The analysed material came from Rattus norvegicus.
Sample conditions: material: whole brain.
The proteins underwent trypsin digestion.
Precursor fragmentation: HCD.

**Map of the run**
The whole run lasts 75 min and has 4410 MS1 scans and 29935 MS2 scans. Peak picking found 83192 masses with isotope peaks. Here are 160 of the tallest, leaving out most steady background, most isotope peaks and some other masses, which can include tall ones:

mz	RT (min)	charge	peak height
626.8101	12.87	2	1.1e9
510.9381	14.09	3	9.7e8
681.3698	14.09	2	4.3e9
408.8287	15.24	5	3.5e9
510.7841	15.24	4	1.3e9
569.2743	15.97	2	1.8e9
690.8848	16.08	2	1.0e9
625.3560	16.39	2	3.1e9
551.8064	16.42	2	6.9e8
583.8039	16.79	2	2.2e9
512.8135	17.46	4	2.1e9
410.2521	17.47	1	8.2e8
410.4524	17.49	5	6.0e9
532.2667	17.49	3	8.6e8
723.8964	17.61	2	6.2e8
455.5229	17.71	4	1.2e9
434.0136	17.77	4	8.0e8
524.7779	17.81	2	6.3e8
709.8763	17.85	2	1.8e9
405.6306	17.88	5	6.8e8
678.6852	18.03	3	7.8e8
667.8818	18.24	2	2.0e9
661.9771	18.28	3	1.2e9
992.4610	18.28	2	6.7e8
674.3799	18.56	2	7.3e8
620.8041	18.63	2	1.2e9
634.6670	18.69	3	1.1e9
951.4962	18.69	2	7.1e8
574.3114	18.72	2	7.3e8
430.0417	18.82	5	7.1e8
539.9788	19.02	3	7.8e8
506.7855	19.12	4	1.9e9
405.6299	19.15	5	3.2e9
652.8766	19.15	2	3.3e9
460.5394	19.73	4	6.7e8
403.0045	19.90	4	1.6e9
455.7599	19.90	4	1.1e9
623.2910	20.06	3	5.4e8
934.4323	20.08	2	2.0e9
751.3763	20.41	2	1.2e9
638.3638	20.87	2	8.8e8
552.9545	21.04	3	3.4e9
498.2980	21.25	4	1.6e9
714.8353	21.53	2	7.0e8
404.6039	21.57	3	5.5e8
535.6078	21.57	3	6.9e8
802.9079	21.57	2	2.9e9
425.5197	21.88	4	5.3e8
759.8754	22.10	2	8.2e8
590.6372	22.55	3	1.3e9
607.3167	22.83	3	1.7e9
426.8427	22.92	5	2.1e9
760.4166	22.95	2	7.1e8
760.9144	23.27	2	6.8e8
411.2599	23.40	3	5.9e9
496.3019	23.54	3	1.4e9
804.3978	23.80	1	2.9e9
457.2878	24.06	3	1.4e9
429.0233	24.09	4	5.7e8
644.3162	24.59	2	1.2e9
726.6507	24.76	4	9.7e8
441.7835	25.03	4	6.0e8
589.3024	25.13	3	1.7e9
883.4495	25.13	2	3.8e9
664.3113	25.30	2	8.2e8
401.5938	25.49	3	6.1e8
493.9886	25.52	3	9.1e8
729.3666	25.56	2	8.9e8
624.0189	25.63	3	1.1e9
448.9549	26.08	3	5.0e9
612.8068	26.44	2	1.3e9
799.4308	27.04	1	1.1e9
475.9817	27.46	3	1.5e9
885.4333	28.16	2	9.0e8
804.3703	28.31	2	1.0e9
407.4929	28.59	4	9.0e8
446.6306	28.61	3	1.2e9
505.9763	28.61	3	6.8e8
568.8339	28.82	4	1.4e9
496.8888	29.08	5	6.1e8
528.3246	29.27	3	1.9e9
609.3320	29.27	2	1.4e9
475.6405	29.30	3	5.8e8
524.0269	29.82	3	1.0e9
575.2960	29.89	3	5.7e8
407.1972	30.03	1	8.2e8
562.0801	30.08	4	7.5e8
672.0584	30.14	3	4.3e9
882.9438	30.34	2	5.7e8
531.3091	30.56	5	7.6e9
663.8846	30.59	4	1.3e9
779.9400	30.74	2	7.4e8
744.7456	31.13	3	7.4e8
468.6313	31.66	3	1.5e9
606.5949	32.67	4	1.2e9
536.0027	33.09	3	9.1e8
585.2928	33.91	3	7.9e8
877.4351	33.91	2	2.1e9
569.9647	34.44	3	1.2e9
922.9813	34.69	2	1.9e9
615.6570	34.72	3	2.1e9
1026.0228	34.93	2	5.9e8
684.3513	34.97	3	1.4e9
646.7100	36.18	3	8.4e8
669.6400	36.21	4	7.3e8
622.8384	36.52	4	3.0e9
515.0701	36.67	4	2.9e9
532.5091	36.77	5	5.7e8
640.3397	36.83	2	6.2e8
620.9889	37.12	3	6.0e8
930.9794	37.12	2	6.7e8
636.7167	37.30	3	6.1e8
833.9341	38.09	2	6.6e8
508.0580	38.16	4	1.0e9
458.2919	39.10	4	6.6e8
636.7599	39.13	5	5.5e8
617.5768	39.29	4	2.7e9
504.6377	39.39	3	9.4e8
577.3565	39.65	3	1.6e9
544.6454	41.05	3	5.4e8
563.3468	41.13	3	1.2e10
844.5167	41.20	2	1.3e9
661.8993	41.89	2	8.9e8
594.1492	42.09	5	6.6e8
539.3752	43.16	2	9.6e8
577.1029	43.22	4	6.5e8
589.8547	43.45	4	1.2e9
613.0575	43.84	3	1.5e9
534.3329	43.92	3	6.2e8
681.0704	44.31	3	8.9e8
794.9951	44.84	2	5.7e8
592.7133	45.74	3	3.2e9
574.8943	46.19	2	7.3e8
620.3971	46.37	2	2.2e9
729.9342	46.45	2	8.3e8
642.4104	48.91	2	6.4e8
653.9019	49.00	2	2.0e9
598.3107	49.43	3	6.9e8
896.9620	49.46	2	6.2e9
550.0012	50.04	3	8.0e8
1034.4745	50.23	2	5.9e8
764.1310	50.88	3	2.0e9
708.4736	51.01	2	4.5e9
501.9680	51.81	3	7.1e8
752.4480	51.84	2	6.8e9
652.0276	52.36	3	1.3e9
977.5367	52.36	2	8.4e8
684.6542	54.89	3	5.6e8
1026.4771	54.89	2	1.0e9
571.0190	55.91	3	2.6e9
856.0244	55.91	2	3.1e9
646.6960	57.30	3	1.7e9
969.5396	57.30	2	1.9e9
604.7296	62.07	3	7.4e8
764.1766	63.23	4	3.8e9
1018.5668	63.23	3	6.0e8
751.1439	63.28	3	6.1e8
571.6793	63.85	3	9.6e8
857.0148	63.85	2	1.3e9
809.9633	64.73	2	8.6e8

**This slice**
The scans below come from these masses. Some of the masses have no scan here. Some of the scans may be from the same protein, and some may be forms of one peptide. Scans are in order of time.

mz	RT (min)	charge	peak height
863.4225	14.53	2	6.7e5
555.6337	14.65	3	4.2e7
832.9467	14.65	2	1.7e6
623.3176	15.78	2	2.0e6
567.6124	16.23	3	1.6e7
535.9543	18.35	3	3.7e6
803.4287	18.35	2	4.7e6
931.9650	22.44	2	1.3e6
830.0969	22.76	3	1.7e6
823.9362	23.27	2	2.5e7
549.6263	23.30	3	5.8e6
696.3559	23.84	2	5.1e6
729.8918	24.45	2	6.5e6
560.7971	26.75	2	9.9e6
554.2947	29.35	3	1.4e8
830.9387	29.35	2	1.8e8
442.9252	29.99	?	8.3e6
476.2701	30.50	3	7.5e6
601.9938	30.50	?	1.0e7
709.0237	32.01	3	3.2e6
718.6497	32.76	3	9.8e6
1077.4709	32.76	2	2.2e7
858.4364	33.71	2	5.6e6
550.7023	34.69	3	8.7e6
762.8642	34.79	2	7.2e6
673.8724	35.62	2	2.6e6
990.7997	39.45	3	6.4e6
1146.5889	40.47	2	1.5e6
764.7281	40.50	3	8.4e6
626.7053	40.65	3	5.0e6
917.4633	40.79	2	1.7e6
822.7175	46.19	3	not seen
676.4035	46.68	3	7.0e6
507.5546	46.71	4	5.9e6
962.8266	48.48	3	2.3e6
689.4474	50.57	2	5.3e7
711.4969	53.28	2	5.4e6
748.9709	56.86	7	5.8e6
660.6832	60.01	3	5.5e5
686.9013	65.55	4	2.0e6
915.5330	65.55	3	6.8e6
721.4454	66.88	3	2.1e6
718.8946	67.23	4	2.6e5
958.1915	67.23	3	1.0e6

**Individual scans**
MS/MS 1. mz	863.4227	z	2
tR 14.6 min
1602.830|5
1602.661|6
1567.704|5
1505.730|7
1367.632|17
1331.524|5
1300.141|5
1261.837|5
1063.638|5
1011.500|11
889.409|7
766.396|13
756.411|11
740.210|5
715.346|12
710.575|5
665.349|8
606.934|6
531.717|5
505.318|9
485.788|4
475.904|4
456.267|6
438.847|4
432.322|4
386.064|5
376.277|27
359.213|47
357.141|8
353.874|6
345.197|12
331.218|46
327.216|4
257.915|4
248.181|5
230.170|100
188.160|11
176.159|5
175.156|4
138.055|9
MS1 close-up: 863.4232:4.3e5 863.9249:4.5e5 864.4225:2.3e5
Call: (tmt)-EPSGDSSATC(cam)EK(tmt) 99%
Source protein: Neutral amino acid transporter B(0) (Slc1a5, D3ZJ25)
Interpreted peaks: tag ion = 230.170 | a1 = 331.218 | internal PSGD = 357.141 | b1 = 359.213 | y1 = 376.277 | b2 = 456.267 | y2 = 505.318 | y3 = 665.349 | b5 = 715.346 | y4 = 766.396 | b7 = 889.409 | y7 = 1011.500 | y11 = 1367.632

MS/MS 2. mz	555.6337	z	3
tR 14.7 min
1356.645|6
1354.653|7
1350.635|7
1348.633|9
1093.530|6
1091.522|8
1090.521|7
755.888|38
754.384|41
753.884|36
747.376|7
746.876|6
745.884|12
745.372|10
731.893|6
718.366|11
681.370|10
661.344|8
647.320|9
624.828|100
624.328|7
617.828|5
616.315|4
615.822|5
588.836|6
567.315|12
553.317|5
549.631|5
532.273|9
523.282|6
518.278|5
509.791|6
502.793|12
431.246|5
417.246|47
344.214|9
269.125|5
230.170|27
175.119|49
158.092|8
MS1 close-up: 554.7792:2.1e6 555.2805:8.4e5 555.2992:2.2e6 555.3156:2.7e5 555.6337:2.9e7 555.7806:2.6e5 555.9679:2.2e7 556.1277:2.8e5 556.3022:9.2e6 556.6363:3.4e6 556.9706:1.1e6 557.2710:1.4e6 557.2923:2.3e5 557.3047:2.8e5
Call: (tmt)-NSSEK(tmt)EDLER 99%
Source protein: Guanylate cyclase soluble subunit alpha-1 (Gucy1a1, P19686)
Interpreted peaks: y1-NH3 = 158.092 | y1 = 175.119 | tag ion = 230.170 | b1 = 344.214 | y3 = 417.246 | b2 = 431.246 | b5²⁺ = 502.793 | y6²⁺ = 509.791 | b3 = 518.278 | y4 = 532.273 | parent-H2O³⁺ = 549.631 | b6²⁺ = 567.315 | b7-H2O²⁺ = 615.822 | b7-NH3²⁺ = 616.315 | y8²⁺ = 617.828 | b7²⁺ = 624.828 | b4 = 647.320 | y9²⁺ = 661.344 | b8²⁺ = 681.370 | b9²⁺ = 745.884

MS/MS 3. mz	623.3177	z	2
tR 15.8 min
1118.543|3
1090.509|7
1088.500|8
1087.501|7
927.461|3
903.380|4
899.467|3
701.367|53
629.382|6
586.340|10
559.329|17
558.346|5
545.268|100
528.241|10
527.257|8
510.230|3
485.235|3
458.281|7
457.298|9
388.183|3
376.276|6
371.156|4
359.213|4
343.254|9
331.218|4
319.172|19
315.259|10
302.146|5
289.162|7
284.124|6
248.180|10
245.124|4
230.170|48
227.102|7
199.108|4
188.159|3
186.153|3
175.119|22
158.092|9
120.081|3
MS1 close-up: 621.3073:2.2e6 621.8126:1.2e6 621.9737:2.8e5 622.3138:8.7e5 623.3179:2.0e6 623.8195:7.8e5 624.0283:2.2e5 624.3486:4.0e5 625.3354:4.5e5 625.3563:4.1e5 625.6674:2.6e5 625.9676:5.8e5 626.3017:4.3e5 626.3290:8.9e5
Call: (tmt)-INEDPEGSR 99%
Source protein: Similar to chromosome 6 open reading frame 130; hypothetical 9.7 kDa protein dJ34B21.3 (Predicted), isoform CRA_b (RGD1308299_predicted, A6JIE6)
Interpreted peaks: y1-NH3 = 158.092 | y1 = 175.119 | internal PE-CO = 199.108 | internal PE = 227.102 | tag ion = 230.170 | y2-NH3 = 245.124 | internal PEG = 284.124 | y3-NH3 = 302.146 | a1 = 315.259 | y3 = 319.172 | b1 = 343.254 | internal PEGS = 371.156 | b2 = 457.298 | y5-H2O = 527.257 | y5-NH3 = 528.241 | y5 = 545.268 | a3 = 558.346 | b3 = 586.340 | b4 = 701.367 | a6 = 899.467 | y8 = 903.380 | b6 = 927.461

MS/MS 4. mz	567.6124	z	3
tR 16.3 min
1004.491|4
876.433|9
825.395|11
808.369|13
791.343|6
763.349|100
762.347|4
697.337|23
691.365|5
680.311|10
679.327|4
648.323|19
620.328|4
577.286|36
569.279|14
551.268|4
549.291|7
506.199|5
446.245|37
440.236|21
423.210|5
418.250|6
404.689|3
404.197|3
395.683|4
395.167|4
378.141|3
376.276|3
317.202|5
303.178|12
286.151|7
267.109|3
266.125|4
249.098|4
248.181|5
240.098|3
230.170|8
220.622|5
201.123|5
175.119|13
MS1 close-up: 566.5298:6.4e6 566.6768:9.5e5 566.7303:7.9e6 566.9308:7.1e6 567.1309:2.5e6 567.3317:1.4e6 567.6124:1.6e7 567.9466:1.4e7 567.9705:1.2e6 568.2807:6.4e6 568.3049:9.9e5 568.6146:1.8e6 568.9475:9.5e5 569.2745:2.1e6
Call: (tmt)-SEMADLQQEHQR 99%
Source protein: Kinesin-like protein (Kif3a, A0A8I6AP89)
Interpreted peaks: y1 = 175.119 | y3²⁺ = 220.622 | tag ion = 230.170 | internal EH-H2O = 249.098 | internal HQ = 266.125 | internal EH = 267.109 | y2-NH3 = 286.151 | y2 = 303.178 | b1 = 317.202 | internal QEH = 395.167 | y6-H2O²⁺ = 404.197 | y6-NH3²⁺ = 404.689 | a2 = 418.250 | y3-NH3 = 423.210 | y3 = 440.236 | b2 = 446.245 | a3 = 549.291 | y4-H2O = 551.268 | y4 = 569.279 | b3 = 577.286 | a4 = 620.328 | b4 = 648.323 | y5-H2O = 679.327 | y5-NH3 = 680.311 | y5 = 697.337 | b5 = 763.349 | y6-NH3 = 808.369 | y6 = 825.395 | b6 = 876.433 | b7 = 1004.491

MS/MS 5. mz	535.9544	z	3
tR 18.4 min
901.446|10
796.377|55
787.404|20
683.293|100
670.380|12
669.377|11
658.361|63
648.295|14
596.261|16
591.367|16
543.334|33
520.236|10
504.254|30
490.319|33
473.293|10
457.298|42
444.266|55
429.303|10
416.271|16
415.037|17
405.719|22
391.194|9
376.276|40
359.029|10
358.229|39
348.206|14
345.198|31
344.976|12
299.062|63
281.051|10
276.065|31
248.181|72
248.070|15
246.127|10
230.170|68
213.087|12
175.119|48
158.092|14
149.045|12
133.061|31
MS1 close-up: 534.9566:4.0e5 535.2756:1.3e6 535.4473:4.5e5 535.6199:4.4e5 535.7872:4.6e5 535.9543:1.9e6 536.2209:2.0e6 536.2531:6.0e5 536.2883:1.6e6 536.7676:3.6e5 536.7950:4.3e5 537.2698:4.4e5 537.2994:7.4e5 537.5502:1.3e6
Call: (tmt)-DVVDENNTNK(tmt) 99%
Source protein: Neurofibromin (Nf1, P97526)
Interpreted peaks: tag ion = 230.170 | b1 = 345.198 | y1 = 376.276 | a2 = 416.271 | b2 = 444.266 | y2-NH3 = 473.293 | y2 = 490.319 | b3 = 543.334 | y3 = 591.367 | b4 = 658.361 | b5 = 787.404 | b6 = 901.446

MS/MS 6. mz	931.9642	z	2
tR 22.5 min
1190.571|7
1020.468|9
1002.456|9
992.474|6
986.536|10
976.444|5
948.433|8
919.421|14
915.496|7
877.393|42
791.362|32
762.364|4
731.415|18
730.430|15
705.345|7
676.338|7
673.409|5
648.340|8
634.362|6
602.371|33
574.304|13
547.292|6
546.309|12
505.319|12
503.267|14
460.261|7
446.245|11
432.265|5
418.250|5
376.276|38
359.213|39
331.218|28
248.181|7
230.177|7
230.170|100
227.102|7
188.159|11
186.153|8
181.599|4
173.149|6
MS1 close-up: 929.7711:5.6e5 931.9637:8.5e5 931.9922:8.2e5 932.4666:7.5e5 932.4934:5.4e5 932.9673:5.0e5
Call: (tmt)-ESGAMGDAPSPEEK(tmt) 99%
Source protein: Tyrosine--tRNA ligase (Yars1, A0ABK0LT71)
Interpreted peaks: internal PE = 227.102 | tag ion = 230.170 | a1 = 331.218 | b1 = 359.213 | y1 = 376.276 | a2 = 418.250 | b2 = 446.245 | b3 = 503.267 | y2 = 505.319 | a4 = 546.309 | b4 = 574.304 | y3 = 634.362 | b5 = 705.345 | y4 = 731.415 | b6 = 762.364 | b7 = 877.393 | y6 = 915.496 | b8 = 948.433 | y7 = 986.536

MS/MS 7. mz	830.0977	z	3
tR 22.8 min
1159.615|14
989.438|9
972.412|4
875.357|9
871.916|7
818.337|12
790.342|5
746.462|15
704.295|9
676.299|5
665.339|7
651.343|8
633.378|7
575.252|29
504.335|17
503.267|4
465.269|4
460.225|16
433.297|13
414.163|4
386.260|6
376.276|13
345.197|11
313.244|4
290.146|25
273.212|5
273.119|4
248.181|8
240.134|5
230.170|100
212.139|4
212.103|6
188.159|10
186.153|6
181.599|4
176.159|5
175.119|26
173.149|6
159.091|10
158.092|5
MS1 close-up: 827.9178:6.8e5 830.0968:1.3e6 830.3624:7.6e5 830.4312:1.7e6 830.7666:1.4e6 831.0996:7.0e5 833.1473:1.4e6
Call: (tmt)-DDDENGPK(tmt)PNSDLEAGK(tmt) 99%
Source protein: Sodium channel protein type 1 subunit alpha (Scn1a, P04774)
Interpreted peaks: tag ion = 230.170 | b1 = 345.197 | y1 = 376.276 | internal PNSD = 414.163 | y2 = 433.297 | b2 = 460.225 | y3 = 504.335 | b3 = 575.252 | y4 = 633.378 | b8²⁺ = 665.339 | a4 = 676.299 | b4 = 704.295 | y5 = 746.462 | a5 = 790.342 | b5 = 818.337 | b12²⁺ = 871.916 | b6 = 875.357 | b7 = 972.412 | y9 = 1159.615

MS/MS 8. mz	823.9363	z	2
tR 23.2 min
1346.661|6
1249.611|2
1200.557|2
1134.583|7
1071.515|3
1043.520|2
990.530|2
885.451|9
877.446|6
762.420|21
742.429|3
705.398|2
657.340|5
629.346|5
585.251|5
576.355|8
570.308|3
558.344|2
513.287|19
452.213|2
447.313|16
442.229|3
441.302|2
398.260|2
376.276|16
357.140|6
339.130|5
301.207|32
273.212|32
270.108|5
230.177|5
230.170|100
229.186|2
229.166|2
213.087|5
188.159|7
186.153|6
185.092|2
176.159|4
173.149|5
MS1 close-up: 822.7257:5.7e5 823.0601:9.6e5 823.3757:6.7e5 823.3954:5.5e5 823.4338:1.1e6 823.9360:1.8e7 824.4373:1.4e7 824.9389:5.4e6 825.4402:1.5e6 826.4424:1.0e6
Call: (tmt)-APDGSLDGEEAK(tmt) 99%
Source protein: Chloride intracellular channel protein 6 (Clic6, Q811Q2)
Interpreted peaks: internal PD-CO = 185.092 | internal PD = 213.087 | tag ion = 230.170 | internal PDG = 270.108 | a1 = 273.212 | b1 = 301.207 | internal PDGS = 357.140 | y1 = 376.276 | b2 = 398.260 | y2 = 447.313 | b3 = 513.287 | y3-H2O = 558.344 | b4 = 570.308 | y3 = 576.355 | internal PDGSLD = 585.251 | a5 = 629.346 | b5 = 657.340 | y4 = 705.398 | y5 = 762.420 | y6 = 877.446 | b7 = 885.451 | y7 = 990.530 | a9 = 1043.520 | b9 = 1071.515 | y9 = 1134.583 | b10 = 1200.557 | y10 = 1249.611 | y11 = 1346.661

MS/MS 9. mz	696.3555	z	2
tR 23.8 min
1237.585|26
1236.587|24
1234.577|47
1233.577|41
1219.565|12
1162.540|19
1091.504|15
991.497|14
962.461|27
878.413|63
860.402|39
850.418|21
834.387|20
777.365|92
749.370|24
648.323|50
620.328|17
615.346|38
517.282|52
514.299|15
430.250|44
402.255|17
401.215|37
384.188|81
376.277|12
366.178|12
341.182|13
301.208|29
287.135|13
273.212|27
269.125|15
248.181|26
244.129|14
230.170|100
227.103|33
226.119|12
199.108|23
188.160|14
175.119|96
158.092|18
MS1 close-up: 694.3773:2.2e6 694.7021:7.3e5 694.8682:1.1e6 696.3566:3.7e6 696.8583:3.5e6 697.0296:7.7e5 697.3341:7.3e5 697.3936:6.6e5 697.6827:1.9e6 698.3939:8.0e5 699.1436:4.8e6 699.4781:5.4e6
Call: (tmt)-AESMETLPER 99%
Source protein: Voltage-gated delayed rectifier potassium channel KCNH1 (Kcnh1, Q63472)
Interpreted peaks: y1-NH3 = 158.092 | y1 = 175.119 | internal PE-CO = 199.108 | internal PE = 227.103 | tag ion = 230.170 | a1 = 273.212 | y2-NH3 = 287.135 | b1 = 301.208 | y3-NH3 = 384.188 | y3 = 401.215 | a2 = 402.255 | b2 = 430.250 | y4 = 514.299 | b3 = 517.282 | y5 = 615.346 | a4 = 620.328 | b4 = 648.323 | a5 = 749.370 | b5 = 777.365 | a6 = 850.418 | b6-H2O = 860.402 | b6 = 878.413 | y8 = 962.461 | b7 = 991.497 | y9 = 1091.504

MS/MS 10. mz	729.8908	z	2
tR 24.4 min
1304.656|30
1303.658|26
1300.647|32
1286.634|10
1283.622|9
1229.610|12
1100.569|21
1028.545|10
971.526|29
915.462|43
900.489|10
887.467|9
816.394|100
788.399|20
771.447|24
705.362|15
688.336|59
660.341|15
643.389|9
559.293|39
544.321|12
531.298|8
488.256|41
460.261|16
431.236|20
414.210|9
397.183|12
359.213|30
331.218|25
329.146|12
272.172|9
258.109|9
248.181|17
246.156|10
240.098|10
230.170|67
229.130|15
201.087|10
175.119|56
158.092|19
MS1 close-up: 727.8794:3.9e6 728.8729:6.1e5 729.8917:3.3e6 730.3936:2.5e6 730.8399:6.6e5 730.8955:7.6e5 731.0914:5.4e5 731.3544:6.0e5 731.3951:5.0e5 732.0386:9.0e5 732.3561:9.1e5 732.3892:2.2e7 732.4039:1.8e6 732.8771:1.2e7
Call: (tmt)-EEAEQVIGQAR 99%
Source protein: Dystrophin (Dmd, P11530)
Interpreted peaks: y1-NH3 = 158.092 | y1 = 175.119 | internal EA = 201.087 | y2-NH3 = 229.130 | tag ion = 230.170 | internal EQ-H2O = 240.098 | y2 = 246.156 | internal EQ = 258.109 | internal AEQ = 329.146 | a1 = 331.218 | b1 = 359.213 | y4-NH3 = 414.210 | y4 = 431.236 | a2 = 460.261 | b2 = 488.256 | a3 = 531.298 | y5 = 544.321 | b3 = 559.293 | y6 = 643.389 | a4 = 660.341 | b4 = 688.336 | y7 = 771.447 | a5 = 788.399 | b5 = 816.394 | a6 = 887.467 | y8 = 900.489 | b6 = 915.462 | y9 = 971.526 | b7 = 1028.545 | y10 = 1100.569

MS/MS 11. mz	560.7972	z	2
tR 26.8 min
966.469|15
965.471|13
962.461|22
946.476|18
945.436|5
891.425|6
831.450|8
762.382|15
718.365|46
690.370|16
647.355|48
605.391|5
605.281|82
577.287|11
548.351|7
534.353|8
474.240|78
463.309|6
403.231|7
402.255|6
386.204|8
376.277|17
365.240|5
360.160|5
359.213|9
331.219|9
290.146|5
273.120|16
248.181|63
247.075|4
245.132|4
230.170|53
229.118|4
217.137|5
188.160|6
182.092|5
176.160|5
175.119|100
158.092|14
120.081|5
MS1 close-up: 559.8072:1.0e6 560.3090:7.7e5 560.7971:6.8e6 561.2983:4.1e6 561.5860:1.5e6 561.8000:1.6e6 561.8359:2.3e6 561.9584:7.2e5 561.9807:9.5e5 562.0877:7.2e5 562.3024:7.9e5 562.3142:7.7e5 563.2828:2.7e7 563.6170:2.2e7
Call: (tmt)-EDMIIDR 99%
Source protein: Sodium channel protein type 1 subunit alpha (Scn1a, P04774)
Interpreted peaks: y1-NH3 = 158.092 | y1 = 175.119 | internal MI-CO = 217.137 | internal ID = 229.118 | tag ion = 230.170 | internal MI = 245.132 | internal DM = 247.075 | y2-NH3 = 273.120 | y2 = 290.146 | a1 = 331.219 | b1 = 359.213 | internal DMI = 360.160 | y3-NH3 = 386.204 | y3 = 403.231 | b2 = 474.240 | a3 = 577.287 | b3 = 605.281 | y5 = 647.355 | a4 = 690.370 | b4 = 718.365 | y6 = 762.382 | b5 = 831.450 | b6 = 946.476

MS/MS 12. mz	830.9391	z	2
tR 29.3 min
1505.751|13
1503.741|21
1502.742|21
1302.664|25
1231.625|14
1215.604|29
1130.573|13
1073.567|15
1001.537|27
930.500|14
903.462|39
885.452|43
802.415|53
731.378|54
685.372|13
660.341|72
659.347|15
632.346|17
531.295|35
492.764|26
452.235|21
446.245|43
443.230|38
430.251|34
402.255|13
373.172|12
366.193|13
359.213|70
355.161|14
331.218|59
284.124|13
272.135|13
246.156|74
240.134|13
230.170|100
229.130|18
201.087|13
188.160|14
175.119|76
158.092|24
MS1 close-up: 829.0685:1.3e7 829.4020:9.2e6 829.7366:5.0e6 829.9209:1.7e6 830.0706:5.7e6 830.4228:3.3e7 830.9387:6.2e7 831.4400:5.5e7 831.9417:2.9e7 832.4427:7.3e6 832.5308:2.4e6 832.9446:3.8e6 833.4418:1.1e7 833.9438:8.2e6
Call: (tmt)-EATEAATVAAAAEAR 99%
Source protein: Synaptic vesicle membrane protein VAT-1 homolog (Vat1, Q3MIE4)
Interpreted peaks: y1-NH3 = 158.092 | y1 = 175.119 | internal EA = 201.087 | y2-NH3 = 229.130 | tag ion = 230.170 | y2 = 246.156 | a1 = 331.218 | b1 = 359.213 | internal ATEA = 373.172 | a2 = 402.255 | b2 = 430.251 | y11-NH3²⁺ = 492.764 | b3 = 531.295 | a4 = 632.346 | y7 = 659.347 | b4 = 660.341 | b5 = 731.378 | b6 = 802.415 | b7-H2O = 885.452 | b7 = 903.462 | y10 = 930.500 | y11 = 1001.537 | b9 = 1073.567 | y12 = 1130.573 | y13 = 1231.625 | y14 = 1302.664

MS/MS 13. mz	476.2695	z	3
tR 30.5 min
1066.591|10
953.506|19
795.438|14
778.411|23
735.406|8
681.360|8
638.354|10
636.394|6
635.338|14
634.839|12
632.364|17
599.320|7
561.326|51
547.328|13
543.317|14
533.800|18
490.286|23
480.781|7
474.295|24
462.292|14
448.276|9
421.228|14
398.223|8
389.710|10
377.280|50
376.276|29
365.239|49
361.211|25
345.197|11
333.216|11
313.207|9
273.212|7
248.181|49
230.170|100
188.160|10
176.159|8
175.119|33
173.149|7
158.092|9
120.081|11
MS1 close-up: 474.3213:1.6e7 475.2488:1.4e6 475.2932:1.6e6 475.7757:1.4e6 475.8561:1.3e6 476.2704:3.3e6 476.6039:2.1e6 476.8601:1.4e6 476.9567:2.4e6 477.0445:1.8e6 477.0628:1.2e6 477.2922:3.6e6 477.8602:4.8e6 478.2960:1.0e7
Call: (tmt)-MATVYAITATR 99%
Source protein: glyceraldehyde-3-phosphate dehydrogenase (phosphorylating) (rCG_31824, A6JN66)
Interpreted peaks: y1-NH3 = 158.092 | y1 = 175.119 | tag ion = 230.170 | a1 = 333.216 | b1 = 361.211 | y7-NH3²⁺ = 389.710 | y7²⁺ = 398.223 | y10²⁺ = 533.800 | b4 = 632.364 | y7-NH3 = 778.411 | b5 = 795.438 | y10 = 1066.591

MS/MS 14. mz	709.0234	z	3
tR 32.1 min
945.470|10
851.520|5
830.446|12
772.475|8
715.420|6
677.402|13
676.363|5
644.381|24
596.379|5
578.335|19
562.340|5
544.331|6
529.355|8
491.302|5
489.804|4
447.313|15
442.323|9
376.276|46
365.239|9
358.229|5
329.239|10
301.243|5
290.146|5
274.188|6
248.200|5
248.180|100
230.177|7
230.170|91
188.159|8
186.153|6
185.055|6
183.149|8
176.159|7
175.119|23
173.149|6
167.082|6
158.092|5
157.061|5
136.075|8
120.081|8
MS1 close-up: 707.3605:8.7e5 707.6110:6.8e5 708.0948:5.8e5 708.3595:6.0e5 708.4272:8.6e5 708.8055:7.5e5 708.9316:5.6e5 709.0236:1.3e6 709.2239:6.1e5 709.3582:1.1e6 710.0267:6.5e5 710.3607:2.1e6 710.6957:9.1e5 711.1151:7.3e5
Call: (tmt)-VISDADDSDSDVVSDK(tmt) 99%
Source protein: Protein IWS1 homolog (Iws1, Q3SWT4)
Interpreted peaks: tag ion = 230.170 | a1 = 301.243 | b1 = 329.239 | y1 = 376.276 | b2 = 442.323 | y2 = 491.302 | b3 = 529.355 | y3 = 578.335 | b4 = 644.381 | y4 = 677.402 | b5 = 715.420 | b6 = 830.446 | b7 = 945.470

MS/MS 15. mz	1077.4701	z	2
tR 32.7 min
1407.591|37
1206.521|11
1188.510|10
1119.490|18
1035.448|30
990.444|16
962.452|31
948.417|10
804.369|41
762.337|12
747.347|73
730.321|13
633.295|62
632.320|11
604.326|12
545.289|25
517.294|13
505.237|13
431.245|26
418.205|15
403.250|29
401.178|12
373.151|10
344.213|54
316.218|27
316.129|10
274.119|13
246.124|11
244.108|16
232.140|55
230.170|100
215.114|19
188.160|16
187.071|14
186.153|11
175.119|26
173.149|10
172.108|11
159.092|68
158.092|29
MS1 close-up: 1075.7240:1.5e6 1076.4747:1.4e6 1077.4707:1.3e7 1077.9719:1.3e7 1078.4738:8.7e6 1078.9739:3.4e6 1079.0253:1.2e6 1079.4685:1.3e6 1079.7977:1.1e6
Call: (tmt)-NSNSDGWESWEGASGEGR 99%
Source protein: ADP-ribosylation factor GTPase-activating protein 1 (Arfgap1, Q62848)
Interpreted peaks: y1-NH3 = 158.092 | imm W = 159.092 | y1 = 175.119 | internal EG = 187.071 | y2-NH3 = 215.114 | tag ion = 230.170 | y2 = 232.140 | internal GW = 244.108 | internal SW-CO = 246.124 | internal SW = 274.119 | internal WE = 316.129 | a1 = 316.218 | b1 = 344.213 | internal GWE = 373.151 | y4-NH3 = 401.178 | a2 = 403.250 | y4 = 418.205 | b2 = 431.245 | y5 = 505.237 | a3 = 517.294 | b3 = 545.289 | a4 = 604.326 | b4 = 632.320 | y7 = 633.295 | b5-NH3 = 730.321 | b5 = 747.347 | y8 = 762.337 | b6 = 804.369 | y9 = 948.417 | a7 = 962.452 | b7 = 990.444 | y10 = 1035.448 | b8 = 1119.490 | b9-H2O = 1188.510 | b9 = 1206.521 | y13 = 1407.591

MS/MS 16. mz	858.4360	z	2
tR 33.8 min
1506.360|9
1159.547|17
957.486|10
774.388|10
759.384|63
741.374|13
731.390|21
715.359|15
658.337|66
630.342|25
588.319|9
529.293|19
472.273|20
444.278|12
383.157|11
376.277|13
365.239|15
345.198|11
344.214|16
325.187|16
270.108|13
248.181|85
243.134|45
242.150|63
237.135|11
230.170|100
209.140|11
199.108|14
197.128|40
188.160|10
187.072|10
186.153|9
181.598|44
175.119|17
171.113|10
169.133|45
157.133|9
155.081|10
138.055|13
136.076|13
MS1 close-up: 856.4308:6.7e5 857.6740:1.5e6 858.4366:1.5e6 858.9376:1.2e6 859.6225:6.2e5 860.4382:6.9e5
Call: (tmt)-NQGETPTSDTPVQL 99%
Source protein: Cell division cycle protein 23 homolog (Cdc23, A6J2V5)
Interpreted peaks: tag ion = 230.170 | y2-H2O = 242.150 | y2-NH3 = 243.134 | internal PVQ = 325.187 | b1 = 344.214 | a2 = 444.278 | b2 = 472.273 | b3 = 529.293 | a4 = 630.342 | b4 = 658.337 | a5 = 731.390 | b5-H2O = 741.374 | b5 = 759.384 | b7 = 957.486 | b9 = 1159.547

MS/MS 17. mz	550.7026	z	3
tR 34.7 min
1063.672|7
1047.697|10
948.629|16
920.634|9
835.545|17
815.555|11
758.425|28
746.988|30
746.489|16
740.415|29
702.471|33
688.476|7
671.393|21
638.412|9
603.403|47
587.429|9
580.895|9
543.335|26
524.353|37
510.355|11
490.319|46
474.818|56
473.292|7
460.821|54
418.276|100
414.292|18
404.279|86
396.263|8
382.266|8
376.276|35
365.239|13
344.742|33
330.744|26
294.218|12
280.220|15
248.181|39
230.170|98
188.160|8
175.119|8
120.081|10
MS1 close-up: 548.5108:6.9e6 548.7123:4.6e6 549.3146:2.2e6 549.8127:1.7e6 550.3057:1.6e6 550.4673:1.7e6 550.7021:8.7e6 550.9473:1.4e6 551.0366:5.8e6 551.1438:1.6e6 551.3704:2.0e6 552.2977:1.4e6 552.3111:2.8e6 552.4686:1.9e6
Call: (tmt)-K(tmt)TFIVLNK(tmt) 99%
Source protein: Sodium channel protein type 1 subunit alpha (Scn1a, P04774) (or a close relative)
Interpreted peaks: imm F = 120.081 | tag ion = 230.170 | b1²⁺ = 294.218 | b2²⁺ = 344.742 | y1 = 376.276 | b3²⁺ = 418.276 | y2-NH3 = 473.292 | b4²⁺ = 474.818 | y2 = 490.319 | b5²⁺ = 524.353 | b6²⁺ = 580.895 | b1 = 587.429 | y3 = 603.403 | b2 = 688.476 | y4 = 702.471 | y5 = 815.555 | b3 = 835.545 | a4 = 920.634 | b4 = 948.629 | b5 = 1047.697 | y7 = 1063.672

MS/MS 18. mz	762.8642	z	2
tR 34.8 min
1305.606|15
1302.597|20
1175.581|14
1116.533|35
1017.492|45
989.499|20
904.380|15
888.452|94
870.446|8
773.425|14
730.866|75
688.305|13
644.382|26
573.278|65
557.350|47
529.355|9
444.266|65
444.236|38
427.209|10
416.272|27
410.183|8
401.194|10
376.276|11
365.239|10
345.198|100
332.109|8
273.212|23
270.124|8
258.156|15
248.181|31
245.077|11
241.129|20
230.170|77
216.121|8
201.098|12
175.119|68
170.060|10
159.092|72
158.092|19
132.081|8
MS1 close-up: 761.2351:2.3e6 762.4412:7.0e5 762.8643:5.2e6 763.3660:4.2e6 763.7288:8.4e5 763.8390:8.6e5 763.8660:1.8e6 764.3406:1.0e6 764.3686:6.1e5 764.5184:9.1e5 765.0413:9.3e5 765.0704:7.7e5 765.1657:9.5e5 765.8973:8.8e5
Call: (tmt)-DVLSEDEWM(ox)R 99%
Source protein: Secretogranin-2 (Scg2, P10362)
Interpreted peaks: y1-NH3 = 158.092 | imm W = 159.092 | y1 = 175.119 | tag ion = 230.170 | internal ED = 245.077 | y2-CH4SO = 258.156 | internal SED = 332.109 | b1 = 345.198 | a2 = 416.272 | y3-CH4SO = 444.236 | b2 = 444.266 | a3 = 529.355 | b3 = 557.350 | y4-CH4SO = 573.278 | b4 = 644.382 | y5-CH4SO = 688.305 | parent-CH4SO²⁺ = 730.866 | b5 = 773.425 | b6-H2O = 870.446 | b6 = 888.452 | y7-CH4SO = 904.380 | a7 = 989.499 | b7 = 1017.492 | y9-CH4SO = 1116.533

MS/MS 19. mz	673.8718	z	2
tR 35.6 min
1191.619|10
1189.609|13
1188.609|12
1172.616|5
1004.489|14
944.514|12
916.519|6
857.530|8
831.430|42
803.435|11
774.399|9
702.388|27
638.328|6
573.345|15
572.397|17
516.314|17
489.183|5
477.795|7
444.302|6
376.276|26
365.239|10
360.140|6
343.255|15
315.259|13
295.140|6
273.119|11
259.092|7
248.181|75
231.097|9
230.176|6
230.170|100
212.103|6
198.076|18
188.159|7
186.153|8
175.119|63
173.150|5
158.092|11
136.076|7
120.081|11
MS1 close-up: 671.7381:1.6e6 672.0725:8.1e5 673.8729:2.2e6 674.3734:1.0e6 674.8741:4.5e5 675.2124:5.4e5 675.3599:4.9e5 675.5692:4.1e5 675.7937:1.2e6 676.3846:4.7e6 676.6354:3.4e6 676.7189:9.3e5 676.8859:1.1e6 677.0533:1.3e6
Call: (tmt)-LTEEELLDR 99%
Source protein: non-specific serine/threonine protein kinase (Bmp2k, A0A8I6GK59)
Interpreted peaks: y1-NH3 = 158.092 | y1 = 175.119 | tag ion = 230.170 | y2-NH3 = 273.119 | a1 = 315.259 | b1 = 343.255 | internal TEE = 360.140 | b2 = 444.302 | internal TEEE = 489.183 | y4 = 516.314 | b3 = 573.345 | b4 = 702.388 | y6 = 774.399 | a5 = 803.435 | b5 = 831.430 | a6 = 916.519 | b6 = 944.514 | y8 = 1004.489 | b8 = 1172.616

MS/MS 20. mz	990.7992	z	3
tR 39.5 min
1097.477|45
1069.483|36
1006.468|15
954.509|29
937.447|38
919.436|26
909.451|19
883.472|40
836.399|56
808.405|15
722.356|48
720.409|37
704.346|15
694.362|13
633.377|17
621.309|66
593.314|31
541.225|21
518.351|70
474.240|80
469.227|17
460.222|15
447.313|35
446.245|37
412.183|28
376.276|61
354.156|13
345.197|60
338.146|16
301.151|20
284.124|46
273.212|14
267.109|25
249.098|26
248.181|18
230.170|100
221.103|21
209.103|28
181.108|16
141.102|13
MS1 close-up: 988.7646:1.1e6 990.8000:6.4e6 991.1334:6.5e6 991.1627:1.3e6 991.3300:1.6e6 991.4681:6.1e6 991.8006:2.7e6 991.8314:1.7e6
Call: (tmt)-DEFTNTC(cam)PADQEIEHAYSDAAK(tmt) 99%
Source protein: Chloride intracellular channel protein 6 (Clic6, Q811Q2)
Interpreted peaks: internal HA-CO = 181.108 | internal HA = 209.103 | tag ion = 230.170 | internal EH-H2O = 249.098 | internal EH = 267.109 | internal PAD = 284.124 | internal EHA = 338.146 | b1 = 345.197 | y1 = 376.276 | internal PADQ = 412.183 | a2 = 446.245 | y2 = 447.313 | b2 = 474.240 | y3 = 518.351 | internal PADQE = 541.225 | a3 = 593.314 | b3 = 621.309 | y4 = 633.377 | a4 = 694.362 | b4-H2O = 704.346 | y5 = 720.409 | b4 = 722.356 | a5 = 808.405 | b5 = 836.399 | y6 = 883.472 | a6 = 909.451 | b6-H2O = 919.436 | b6 = 937.447 | y7 = 954.509 | a7 = 1069.483 | b7 = 1097.477

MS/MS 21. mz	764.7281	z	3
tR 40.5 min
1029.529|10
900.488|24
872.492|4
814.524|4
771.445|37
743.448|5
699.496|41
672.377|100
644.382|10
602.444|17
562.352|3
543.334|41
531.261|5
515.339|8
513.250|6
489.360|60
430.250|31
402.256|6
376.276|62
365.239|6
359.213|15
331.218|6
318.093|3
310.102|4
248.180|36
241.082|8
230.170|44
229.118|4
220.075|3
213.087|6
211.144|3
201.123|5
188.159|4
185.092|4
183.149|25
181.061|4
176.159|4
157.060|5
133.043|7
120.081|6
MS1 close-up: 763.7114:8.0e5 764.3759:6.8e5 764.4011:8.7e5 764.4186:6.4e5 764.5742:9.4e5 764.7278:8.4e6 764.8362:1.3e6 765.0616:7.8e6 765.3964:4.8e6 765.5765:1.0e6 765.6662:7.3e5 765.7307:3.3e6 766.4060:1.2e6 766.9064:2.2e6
Call: (tmt)-EALEVEEC(cam)SSDDPIIK(tmt) 99%
Source protein: E3 ubiquitin-protein ligase Praja-2 (Pja2, Q63364)
Interpreted peaks: imm C(cam) = 133.043 | internal PI-CO = 183.149 | internal DP-CO = 185.092 | internal EV-CO = 201.123 | internal PI = 211.144 | internal DP = 213.087 | internal EV = 229.118 | tag ion = 230.170 | internal SDD = 318.093 | a1 = 331.218 | b1 = 359.213 | y1 = 376.276 | a2 = 402.256 | b2 = 430.250 | y2 = 489.360 | a3 = 515.339 | b3 = 543.334 | y3 = 602.444 | a4 = 644.382 | b4 = 672.377 | y4 = 699.496 | a5 = 743.448 | b5 = 771.445 | y5 = 814.524 | a6 = 872.492 | b6 = 900.488 | b7 = 1029.529

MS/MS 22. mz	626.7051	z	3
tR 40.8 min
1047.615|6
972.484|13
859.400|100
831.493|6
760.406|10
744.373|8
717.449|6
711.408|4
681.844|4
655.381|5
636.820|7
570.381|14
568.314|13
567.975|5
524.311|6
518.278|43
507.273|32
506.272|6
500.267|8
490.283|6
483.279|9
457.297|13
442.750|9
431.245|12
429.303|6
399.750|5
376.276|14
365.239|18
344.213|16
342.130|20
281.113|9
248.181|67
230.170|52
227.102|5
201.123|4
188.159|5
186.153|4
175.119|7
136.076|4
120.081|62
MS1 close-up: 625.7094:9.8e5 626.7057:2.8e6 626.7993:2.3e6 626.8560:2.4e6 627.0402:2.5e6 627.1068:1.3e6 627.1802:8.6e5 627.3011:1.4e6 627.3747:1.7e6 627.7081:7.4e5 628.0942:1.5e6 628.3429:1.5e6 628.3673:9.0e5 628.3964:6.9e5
Call: (tmt)-NLLFNPSK(tmt)PFSR 99%
Source protein: Neurofibromin (Nf1, P97526)
Interpreted peaks: imm F = 120.081 | y1 = 175.119 | tag ion = 230.170 | b1 = 344.213 | a2 = 429.303 | b2 = 457.297 | y4 = 506.272 | y7²⁺ = 524.311 | b3 = 570.381 | y10²⁺ = 711.408 | b4 = 717.449 | b5 = 831.493 | y7 = 1047.615

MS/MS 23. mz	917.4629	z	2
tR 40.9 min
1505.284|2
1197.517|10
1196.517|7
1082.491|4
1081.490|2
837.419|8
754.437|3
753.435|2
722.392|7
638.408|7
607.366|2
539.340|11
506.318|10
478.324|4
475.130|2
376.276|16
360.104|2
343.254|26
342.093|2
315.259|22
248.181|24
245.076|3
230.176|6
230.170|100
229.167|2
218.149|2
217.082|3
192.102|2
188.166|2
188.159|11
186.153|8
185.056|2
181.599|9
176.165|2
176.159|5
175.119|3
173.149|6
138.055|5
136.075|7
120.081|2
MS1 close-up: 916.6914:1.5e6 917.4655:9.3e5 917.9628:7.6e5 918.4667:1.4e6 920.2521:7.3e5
Call: (tmt)-LYTDDEDDVYK(tmt) 99%
Source protein: Secretogranin-2 (Scg2, P10362)
Interpreted peaks: imm Y = 136.075 | tag ion = 230.170 | a1 = 315.259 | internal DDE-H2O = 342.093 | b1 = 343.254 | internal DDE = 360.104 | y1 = 376.276 | internal DDED = 475.130 | a2 = 478.324 | b2 = 506.318 | y2 = 539.340 | b3 = 607.366 | y3 = 638.408 | b4 = 722.392 | y4 = 753.435 | b5 = 837.419 | b7 = 1081.490 | b8 = 1196.517 | b8 13C = 1197.517

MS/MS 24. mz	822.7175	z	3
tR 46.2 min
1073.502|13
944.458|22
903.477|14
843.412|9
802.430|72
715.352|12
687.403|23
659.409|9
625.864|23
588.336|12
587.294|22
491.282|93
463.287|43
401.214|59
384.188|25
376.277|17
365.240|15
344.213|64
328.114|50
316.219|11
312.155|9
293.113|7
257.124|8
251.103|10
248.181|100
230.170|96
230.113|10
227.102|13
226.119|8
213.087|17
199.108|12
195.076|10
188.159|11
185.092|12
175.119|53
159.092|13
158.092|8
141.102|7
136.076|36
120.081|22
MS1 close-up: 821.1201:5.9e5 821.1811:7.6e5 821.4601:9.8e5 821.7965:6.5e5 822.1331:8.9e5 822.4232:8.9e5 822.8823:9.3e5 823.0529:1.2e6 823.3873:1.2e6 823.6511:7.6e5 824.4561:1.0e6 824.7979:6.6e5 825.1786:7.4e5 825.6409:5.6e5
Call: (tmt)-NFPVDTPDDYETQQWPER 99%
Source protein: Secretogranin-2 (Scg2, P10362)
Interpreted peaks: imm F = 120.081 | imm Y = 136.076 | y1-NH3 = 158.092 | imm W = 159.092 | y1 = 175.119 | internal PD-CO = 185.092 | internal TP = 199.108 | internal PD = 213.087 | internal PE = 227.102 | internal TQ = 230.113 | tag ion = 230.170 | internal QQ = 257.124 | internal YE = 293.113 | internal PVD = 312.155 | a1 = 316.219 | internal PDD = 328.114 | b1 = 344.213 | y3-NH3 = 384.188 | y3 = 401.214 | a2 = 463.287 | b2 = 491.282 | y4 = 587.294 | b3 = 588.336 | a4 = 659.409 | b4 = 687.403 | y5 = 715.352 | b5 = 802.430 | y6 = 843.412 | b6 = 903.477 | y7 = 944.458 | y8 = 1073.502

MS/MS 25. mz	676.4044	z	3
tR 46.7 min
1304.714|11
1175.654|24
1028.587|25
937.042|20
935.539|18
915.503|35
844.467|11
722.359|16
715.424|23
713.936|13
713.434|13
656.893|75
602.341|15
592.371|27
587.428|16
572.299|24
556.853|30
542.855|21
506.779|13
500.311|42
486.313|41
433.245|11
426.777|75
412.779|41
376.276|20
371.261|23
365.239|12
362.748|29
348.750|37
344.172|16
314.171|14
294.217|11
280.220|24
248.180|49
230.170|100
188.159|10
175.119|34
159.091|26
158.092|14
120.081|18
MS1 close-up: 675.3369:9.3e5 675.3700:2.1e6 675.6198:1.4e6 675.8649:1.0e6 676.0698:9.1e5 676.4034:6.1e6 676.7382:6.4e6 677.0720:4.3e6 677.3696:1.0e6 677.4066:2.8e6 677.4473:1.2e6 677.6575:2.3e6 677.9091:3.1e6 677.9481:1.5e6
Call: (tmt)-K(tmt)HQFLAEILQWR 99%
Source protein: Disco-interacting protein 2 homolog B (Dip2b, A0ABK0M0J6)
Interpreted peaks: imm F = 120.081 | y1-NH3 = 158.092 | imm W = 159.091 | y1 = 175.119 | tag ion = 230.170 | b1²⁺ = 294.217 | internal LAE = 314.171 | y2-NH3 = 344.172 | b2²⁺ = 362.748 | b3²⁺ = 426.777 | b4²⁺ = 500.311 | b5²⁺ = 556.853 | b1 = 587.428 | b6²⁺ = 592.371 | y4 = 602.341 | b7²⁺ = 656.893 | b8²⁺ = 713.434 | b8²⁺ 13C = 713.936 | y5 = 715.424 | y6 = 844.467 | y7 = 915.503 | y8 = 1028.587 | y9 = 1175.654

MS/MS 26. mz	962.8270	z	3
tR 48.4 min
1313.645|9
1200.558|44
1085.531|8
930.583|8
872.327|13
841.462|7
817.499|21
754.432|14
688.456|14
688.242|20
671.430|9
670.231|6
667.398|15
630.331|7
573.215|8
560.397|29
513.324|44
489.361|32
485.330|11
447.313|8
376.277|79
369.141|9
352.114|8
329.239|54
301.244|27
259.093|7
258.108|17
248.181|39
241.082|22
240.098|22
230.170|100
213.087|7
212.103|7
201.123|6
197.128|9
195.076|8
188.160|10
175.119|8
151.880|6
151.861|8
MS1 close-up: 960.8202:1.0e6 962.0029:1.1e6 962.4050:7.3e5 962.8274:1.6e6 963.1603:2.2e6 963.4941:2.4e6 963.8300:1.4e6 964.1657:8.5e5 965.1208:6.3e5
Call: (tmt)-VPSPGSSEDDLQEEEQLEQAIK(tmt) 99%
Source protein: Secretogranin-2 (Scg2, P10362)
Interpreted peaks: tag ion = 230.170 | internal QE-H2O = 240.098 | internal EE-H2O = 241.082 | internal QE = 258.108 | internal EE = 259.093 | a1 = 301.244 | b1 = 329.239 | y1 = 376.277 | a3 = 485.330 | y2 = 489.361 | b3 = 513.324 | y3 = 560.397 | internal PGSSED = 573.215 | b5 = 667.398 | y4-NH3 = 671.430 | y4 = 688.456 | b6 = 754.432 | y5 = 817.499 | b7 = 841.462 | y6 = 930.583 | b9 = 1085.531 | b10 = 1200.558 | b11 = 1313.645

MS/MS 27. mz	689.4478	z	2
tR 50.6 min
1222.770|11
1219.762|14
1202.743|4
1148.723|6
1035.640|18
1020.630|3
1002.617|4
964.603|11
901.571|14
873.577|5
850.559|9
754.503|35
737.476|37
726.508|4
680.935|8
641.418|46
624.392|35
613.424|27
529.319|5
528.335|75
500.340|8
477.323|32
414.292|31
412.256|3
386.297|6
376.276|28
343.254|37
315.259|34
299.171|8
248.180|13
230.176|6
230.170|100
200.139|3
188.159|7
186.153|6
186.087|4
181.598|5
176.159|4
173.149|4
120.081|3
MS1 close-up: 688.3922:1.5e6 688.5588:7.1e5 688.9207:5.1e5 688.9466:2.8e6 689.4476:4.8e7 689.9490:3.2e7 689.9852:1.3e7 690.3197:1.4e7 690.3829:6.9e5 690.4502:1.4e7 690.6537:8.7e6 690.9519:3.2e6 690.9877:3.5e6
Call: (tmt)-LANILFTK(tmt) 99%
Source protein: NADP-retinol dehydrogenase (Rdh11, Q6TUD3)
Interpreted peaks: imm F = 120.081 | internal AN = 186.087 | tag ion = 230.170 | internal ANI = 299.171 | a1 = 315.259 | b1 = 343.254 | y1 = 376.276 | a2 = 386.297 | internal ANIL = 412.256 | b2 = 414.292 | y2 = 477.323 | a3 = 500.340 | b3 = 528.335 | a4 = 613.424 | y3 = 624.392 | b4 = 641.418 | parent-NH3²⁺ = 680.935 | a5 = 726.508 | y4 = 737.476 | b5 = 754.503 | y5 = 850.559 | a6 = 873.577 | b6 = 901.571 | y6 = 964.603 | b7 = 1002.617 | y7 = 1035.640

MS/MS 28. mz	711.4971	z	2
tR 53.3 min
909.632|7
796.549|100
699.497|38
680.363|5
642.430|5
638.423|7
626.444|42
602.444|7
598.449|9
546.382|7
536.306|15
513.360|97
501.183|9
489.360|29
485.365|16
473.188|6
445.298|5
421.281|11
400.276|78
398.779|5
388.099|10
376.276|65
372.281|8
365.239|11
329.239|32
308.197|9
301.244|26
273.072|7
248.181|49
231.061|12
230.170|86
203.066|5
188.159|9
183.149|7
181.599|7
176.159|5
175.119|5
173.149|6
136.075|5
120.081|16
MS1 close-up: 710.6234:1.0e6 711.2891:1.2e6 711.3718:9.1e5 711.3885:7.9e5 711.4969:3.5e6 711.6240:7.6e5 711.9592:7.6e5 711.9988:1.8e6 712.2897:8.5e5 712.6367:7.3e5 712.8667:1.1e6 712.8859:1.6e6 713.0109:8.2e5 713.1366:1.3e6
Call: (tmt)-VALLPPILK(tmt) 99%
Source protein: Capping protein regulator and myosin 1 linker 1 (Carmil1, A0A8I6A2B1)
Interpreted peaks: tag ion = 230.170 | a1 = 301.244 | internal LPP = 308.197 | b1 = 329.239 | a2 = 372.281 | y1 = 376.276 | y5²⁺ = 398.779 | b2 = 400.276 | internal LLPP = 421.281 | a3 = 485.365 | y2 = 489.360 | b3 = 513.360 | a4 = 598.449 | y3 = 602.444 | b4 = 626.444 | y4 = 699.497 | y5 = 796.549 | y6 = 909.632

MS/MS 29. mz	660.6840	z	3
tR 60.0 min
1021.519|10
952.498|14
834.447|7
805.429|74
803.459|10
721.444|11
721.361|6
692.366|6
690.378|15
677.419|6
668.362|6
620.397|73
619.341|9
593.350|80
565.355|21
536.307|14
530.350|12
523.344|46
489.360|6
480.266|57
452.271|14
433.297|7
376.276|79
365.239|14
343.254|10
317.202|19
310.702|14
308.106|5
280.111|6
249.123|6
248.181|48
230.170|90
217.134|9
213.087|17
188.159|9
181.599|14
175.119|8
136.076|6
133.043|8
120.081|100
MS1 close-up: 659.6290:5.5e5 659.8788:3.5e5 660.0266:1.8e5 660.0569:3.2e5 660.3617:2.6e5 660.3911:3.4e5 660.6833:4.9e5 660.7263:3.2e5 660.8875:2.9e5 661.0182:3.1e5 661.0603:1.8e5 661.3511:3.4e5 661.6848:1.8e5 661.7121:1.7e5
Call: (tmt)-SYLPDFC(cam)FTPFK(tmt) 99%
Source protein: GDP-L-fucose synthase (Gfus, G3V762)
Interpreted peaks: imm F = 120.081 | imm C(cam) = 133.043 | imm Y = 136.076 | internal PD = 213.087 | tag ion = 230.170 | internal FT = 249.123 | internal FC(cam)-CO = 280.111 | internal FC(cam) = 308.106 | y3²⁺ = 310.702 | b1 = 317.202 | y1 = 376.276 | a2 = 452.271 | b2 = 480.266 | y2 = 523.344 | a3 = 565.355 | b3 = 593.350 | y3 = 620.397 | y4 = 721.444 | b5 = 805.429 | b6 = 952.498

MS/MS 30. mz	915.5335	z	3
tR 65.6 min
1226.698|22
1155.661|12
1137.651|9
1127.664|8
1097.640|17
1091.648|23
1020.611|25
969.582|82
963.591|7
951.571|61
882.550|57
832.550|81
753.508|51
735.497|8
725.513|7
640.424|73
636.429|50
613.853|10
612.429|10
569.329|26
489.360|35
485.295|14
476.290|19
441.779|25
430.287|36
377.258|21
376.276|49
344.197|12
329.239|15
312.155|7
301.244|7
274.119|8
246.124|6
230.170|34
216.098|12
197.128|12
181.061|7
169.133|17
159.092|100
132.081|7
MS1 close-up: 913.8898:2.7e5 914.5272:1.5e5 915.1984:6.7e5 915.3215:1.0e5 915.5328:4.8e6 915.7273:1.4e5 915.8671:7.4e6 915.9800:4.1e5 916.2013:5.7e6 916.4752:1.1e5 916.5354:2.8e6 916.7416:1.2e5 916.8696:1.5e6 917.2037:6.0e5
Call: (tmt)-VTPLLESWALSQVAGMPVFLK(tmt) 99%
Source protein: Serine dehydratase-like (Sdsl, A0A6N3IN21)
Interpreted peaks: imm W = 159.092 | internal PV-CO = 169.133 | internal PV = 197.128 | internal SQ = 216.098 | tag ion = 230.170 | internal SW-CO = 246.124 | internal SW = 274.119 | a1 = 301.244 | b1 = 329.239 | internal PVF = 344.197 | y1 = 376.276 | b2 = 430.287 | y2 = 489.360 | a4 = 612.429 | y3 = 636.429 | b4 = 640.424 | a5 = 725.513 | y4 = 735.497 | b5 = 753.508 | y5 = 832.550 | b6 = 882.550 | b7-H2O = 951.571 | y6 = 963.591 | b7 = 969.582 | y7 = 1020.611 | y8 = 1091.648 | a8 = 1127.664 | b8-H2O = 1137.651 | b8 = 1155.661 | b9 = 1226.698

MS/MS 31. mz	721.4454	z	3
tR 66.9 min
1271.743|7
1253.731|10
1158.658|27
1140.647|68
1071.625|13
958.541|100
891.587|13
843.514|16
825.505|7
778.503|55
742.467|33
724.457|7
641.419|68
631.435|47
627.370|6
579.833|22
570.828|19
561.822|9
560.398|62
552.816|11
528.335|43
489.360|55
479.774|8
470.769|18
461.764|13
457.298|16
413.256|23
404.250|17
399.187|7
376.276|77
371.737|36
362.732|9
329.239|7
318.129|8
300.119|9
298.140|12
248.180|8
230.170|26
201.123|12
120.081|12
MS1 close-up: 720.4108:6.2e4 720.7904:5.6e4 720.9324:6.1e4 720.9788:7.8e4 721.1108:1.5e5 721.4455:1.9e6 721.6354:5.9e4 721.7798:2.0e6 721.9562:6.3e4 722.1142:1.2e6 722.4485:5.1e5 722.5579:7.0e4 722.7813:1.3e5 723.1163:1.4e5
Call: (tmt)-VQALTTDISLIFAALK(tmt) 99%
Source protein: La ribonucleoprotein 1, translational regulator (Larp1, A0A8I6GJC3)
Interpreted peaks: imm F = 120.081 | internal IS = 201.123 | tag ion = 230.170 | internal TTD-H2O = 300.119 | internal TTD = 318.129 | b1 = 329.239 | y1 = 376.276 | b2 = 457.298 | y2 = 489.360 | b3 = 528.335 | y3 = 560.398 | y4 = 631.435 | b4 = 641.419 | b5-H2O = 724.457 | b5 = 742.467 | y5 = 778.503 | b6-H2O = 825.505 | b6 = 843.514 | y6 = 891.587 | b7 = 958.541 | b8 = 1071.625 | b9-H2O = 1140.647 | b9 = 1158.658 | b10-H2O = 1253.731 | b10 = 1271.743

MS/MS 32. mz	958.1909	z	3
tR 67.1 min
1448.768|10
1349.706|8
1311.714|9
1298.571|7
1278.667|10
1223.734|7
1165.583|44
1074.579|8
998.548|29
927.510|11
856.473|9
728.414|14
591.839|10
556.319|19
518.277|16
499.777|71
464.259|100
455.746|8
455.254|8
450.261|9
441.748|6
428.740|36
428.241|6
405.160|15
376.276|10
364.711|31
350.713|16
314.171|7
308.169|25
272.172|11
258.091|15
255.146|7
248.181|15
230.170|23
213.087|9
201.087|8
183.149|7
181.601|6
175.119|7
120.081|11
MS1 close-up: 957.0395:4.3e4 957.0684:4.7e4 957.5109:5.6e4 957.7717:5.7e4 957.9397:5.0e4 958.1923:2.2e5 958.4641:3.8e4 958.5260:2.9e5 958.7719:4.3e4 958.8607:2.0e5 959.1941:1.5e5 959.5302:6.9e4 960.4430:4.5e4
Call: (tmt)-SGSGPIQAALAELVALPC(cam)FFTLQPR 99%
Source protein: Neurocan core protein (Ncan, P55067)
Interpreted peaks: imm F = 120.081 | y1 = 175.119 | tag ion = 230.170 | y2-NH3 = 255.146 | y2 = 272.172 | internal LAE = 314.171 | internal PC(cam)F = 405.160 | b4 = 518.277 | b6 = 728.414 | b7 = 856.473 | b8 = 927.510 | b9 = 998.548 | y9 = 1165.583 | y10 = 1278.667 | b12 = 1311.714 | y11 = 1349.706 | y12 = 1448.768

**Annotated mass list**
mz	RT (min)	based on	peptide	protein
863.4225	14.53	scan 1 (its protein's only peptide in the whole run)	(tmt)-EPSGDSSATC(cam)EK(tmt)	Slc1a5 (rests on one peptide)
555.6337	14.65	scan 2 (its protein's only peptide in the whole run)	(tmt)-NSSEK(tmt)EDLER	Gucy1a1 (rests on one peptide)
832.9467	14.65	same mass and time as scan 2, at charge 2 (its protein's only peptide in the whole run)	(tmt)-NSSEK(tmt)EDLER	Gucy1a1 (rests on one peptide)
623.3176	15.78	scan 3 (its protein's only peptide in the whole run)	(tmt)-INEDPEGSR	Similar to chromosome 6 open reading frame 130; hypothetical 9.7 kDa protein dJ34B21.3 (Predicted), isoform CRA_b (A6JIE6) (rests on one peptide)
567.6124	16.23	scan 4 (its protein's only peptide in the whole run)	(tmt)-SEMADLQQEHQR	Kif3a (rests on one peptide)
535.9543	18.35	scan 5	(tmt)-DVVDENNTNK(tmt)	Nf1
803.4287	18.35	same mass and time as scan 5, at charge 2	(tmt)-DVVDENNTNK(tmt)	Nf1
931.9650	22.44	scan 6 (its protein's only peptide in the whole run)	(tmt)-ESGAMGDAPSPEEK(tmt)	Yars1 (rests on one peptide)
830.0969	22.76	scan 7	(tmt)-DDDENGPK(tmt)PNSDLEAGK(tmt)	Scn1a
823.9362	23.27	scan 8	(tmt)-APDGSLDGEEAK(tmt)	Clic6
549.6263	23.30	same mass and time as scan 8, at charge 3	(tmt)-APDGSLDGEEAK(tmt)	Clic6
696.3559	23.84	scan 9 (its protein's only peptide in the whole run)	(tmt)-AESMETLPER	Kcnh1 (rests on one peptide)
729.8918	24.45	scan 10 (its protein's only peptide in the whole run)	(tmt)-EEAEQVIGQAR	Dmd (rests on one peptide)
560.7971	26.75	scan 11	(tmt)-EDMIIDR	Scn1a
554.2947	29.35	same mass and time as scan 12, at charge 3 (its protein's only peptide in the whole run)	(tmt)-EATEAATVAAAAEAR	Vat1 (rests on one peptide)
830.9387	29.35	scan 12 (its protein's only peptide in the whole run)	(tmt)-EATEAATVAAAAEAR	Vat1 (rests on one peptide)
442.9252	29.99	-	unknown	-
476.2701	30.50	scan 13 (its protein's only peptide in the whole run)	(tmt)-MATVYAITATR	glyceraldehyde-3-phosphate dehydrogenase (phosphorylating) (A6JN66) (rests on one peptide)
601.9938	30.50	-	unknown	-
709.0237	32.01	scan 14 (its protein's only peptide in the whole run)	(tmt)-VISDADDSDSDVVSDK(tmt)	Iws1 (rests on one peptide)
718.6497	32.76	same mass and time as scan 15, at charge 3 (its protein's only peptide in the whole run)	(tmt)-NSNSDGWESWEGASGEGR	Arfgap1 (rests on one peptide)
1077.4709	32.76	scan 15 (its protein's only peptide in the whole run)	(tmt)-NSNSDGWESWEGASGEGR	Arfgap1 (rests on one peptide)
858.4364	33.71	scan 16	(tmt)-NQGETPTSDTPVQL	Cdc23
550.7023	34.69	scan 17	(tmt)-K(tmt)TFIVLNK(tmt)	Scn1a (or a close relative)
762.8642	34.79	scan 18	(tmt)-DVLSEDEWM(ox)R	Scg2
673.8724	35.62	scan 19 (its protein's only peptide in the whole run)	(tmt)-LTEEELLDR	Bmp2k (rests on one peptide)
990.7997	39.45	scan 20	(tmt)-DEFTNTC(cam)PADQEIEHAYSDAAK(tmt)	Clic6
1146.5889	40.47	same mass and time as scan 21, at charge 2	(tmt)-EALEVEEC(cam)SSDDPIIK(tmt)	Pja2
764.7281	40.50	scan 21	(tmt)-EALEVEEC(cam)SSDDPIIK(tmt)	Pja2
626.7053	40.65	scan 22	(tmt)-NLLFNPSK(tmt)PFSR	Nf1
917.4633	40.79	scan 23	(tmt)-LYTDDEDDVYK(tmt)	Scg2
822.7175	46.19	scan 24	(tmt)-NFPVDTPDDYETQQWPER	Scg2
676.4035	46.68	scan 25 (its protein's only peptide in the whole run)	(tmt)-K(tmt)HQFLAEILQWR	Dip2b (rests on one peptide)
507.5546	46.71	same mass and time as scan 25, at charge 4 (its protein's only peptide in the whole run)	(tmt)-K(tmt)HQFLAEILQWR	Dip2b (rests on one peptide)
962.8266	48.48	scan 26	(tmt)-VPSPGSSEDDLQEEEQLEQAIK(tmt)	Scg2
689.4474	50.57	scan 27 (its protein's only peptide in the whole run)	(tmt)-LANILFTK(tmt)	Rdh11 (rests on one peptide)
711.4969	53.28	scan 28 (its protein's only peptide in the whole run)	(tmt)-VALLPPILK(tmt)	Carmil1 (rests on one peptide)
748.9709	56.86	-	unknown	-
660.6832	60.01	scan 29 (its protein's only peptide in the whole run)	(tmt)-SYLPDFC(cam)FTPFK(tmt)	Gfus (rests on one peptide)
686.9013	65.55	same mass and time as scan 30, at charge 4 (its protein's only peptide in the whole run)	(tmt)-VTPLLESWALSQVAGMPVFLK(tmt)	Sdsl (rests on one peptide)
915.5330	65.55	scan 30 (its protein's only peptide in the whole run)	(tmt)-VTPLLESWALSQVAGMPVFLK(tmt)	Sdsl (rests on one peptide)
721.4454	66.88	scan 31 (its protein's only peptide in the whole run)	(tmt)-VQALTTDISLIFAALK(tmt)	Larp1 (rests on one peptide)
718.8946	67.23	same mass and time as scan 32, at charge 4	(tmt)-SGSGPIQAALAELVALPC(cam)FFTLQPR	Ncan
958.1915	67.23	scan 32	(tmt)-SGSGPIQAALAELVALPC(cam)FFTLQPR	Ncan

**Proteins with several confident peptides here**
- Scans 5 and 22: 2 peptides of Neurofibromin (Nf1, P97526). These scans cover residues 287-296 and 355-366 of its 2820 residues.
- Scans 7, 11 and 17: 3 peptides of Sodium channel protein type 1 subunit alpha (Scn1a, P04774). These scans cover residues 43-59, 88-95 and 1957-1963 of its 2009 residues. 1 of the peptides could also come from a close relative.
- Scans 8 and 20: 2 peptides of Chloride intracellular channel protein 6 (Clic6, Q811Q2). These scans cover residues 317-328 and 588-609 of its 612 residues.
- Scans 18, 23, 24 and 26: 4 peptides of Secretogranin-2 (Scg2, P10362). These scans cover residues 105-114, 144-161, 227-237 and 529-550 of its 619 residues.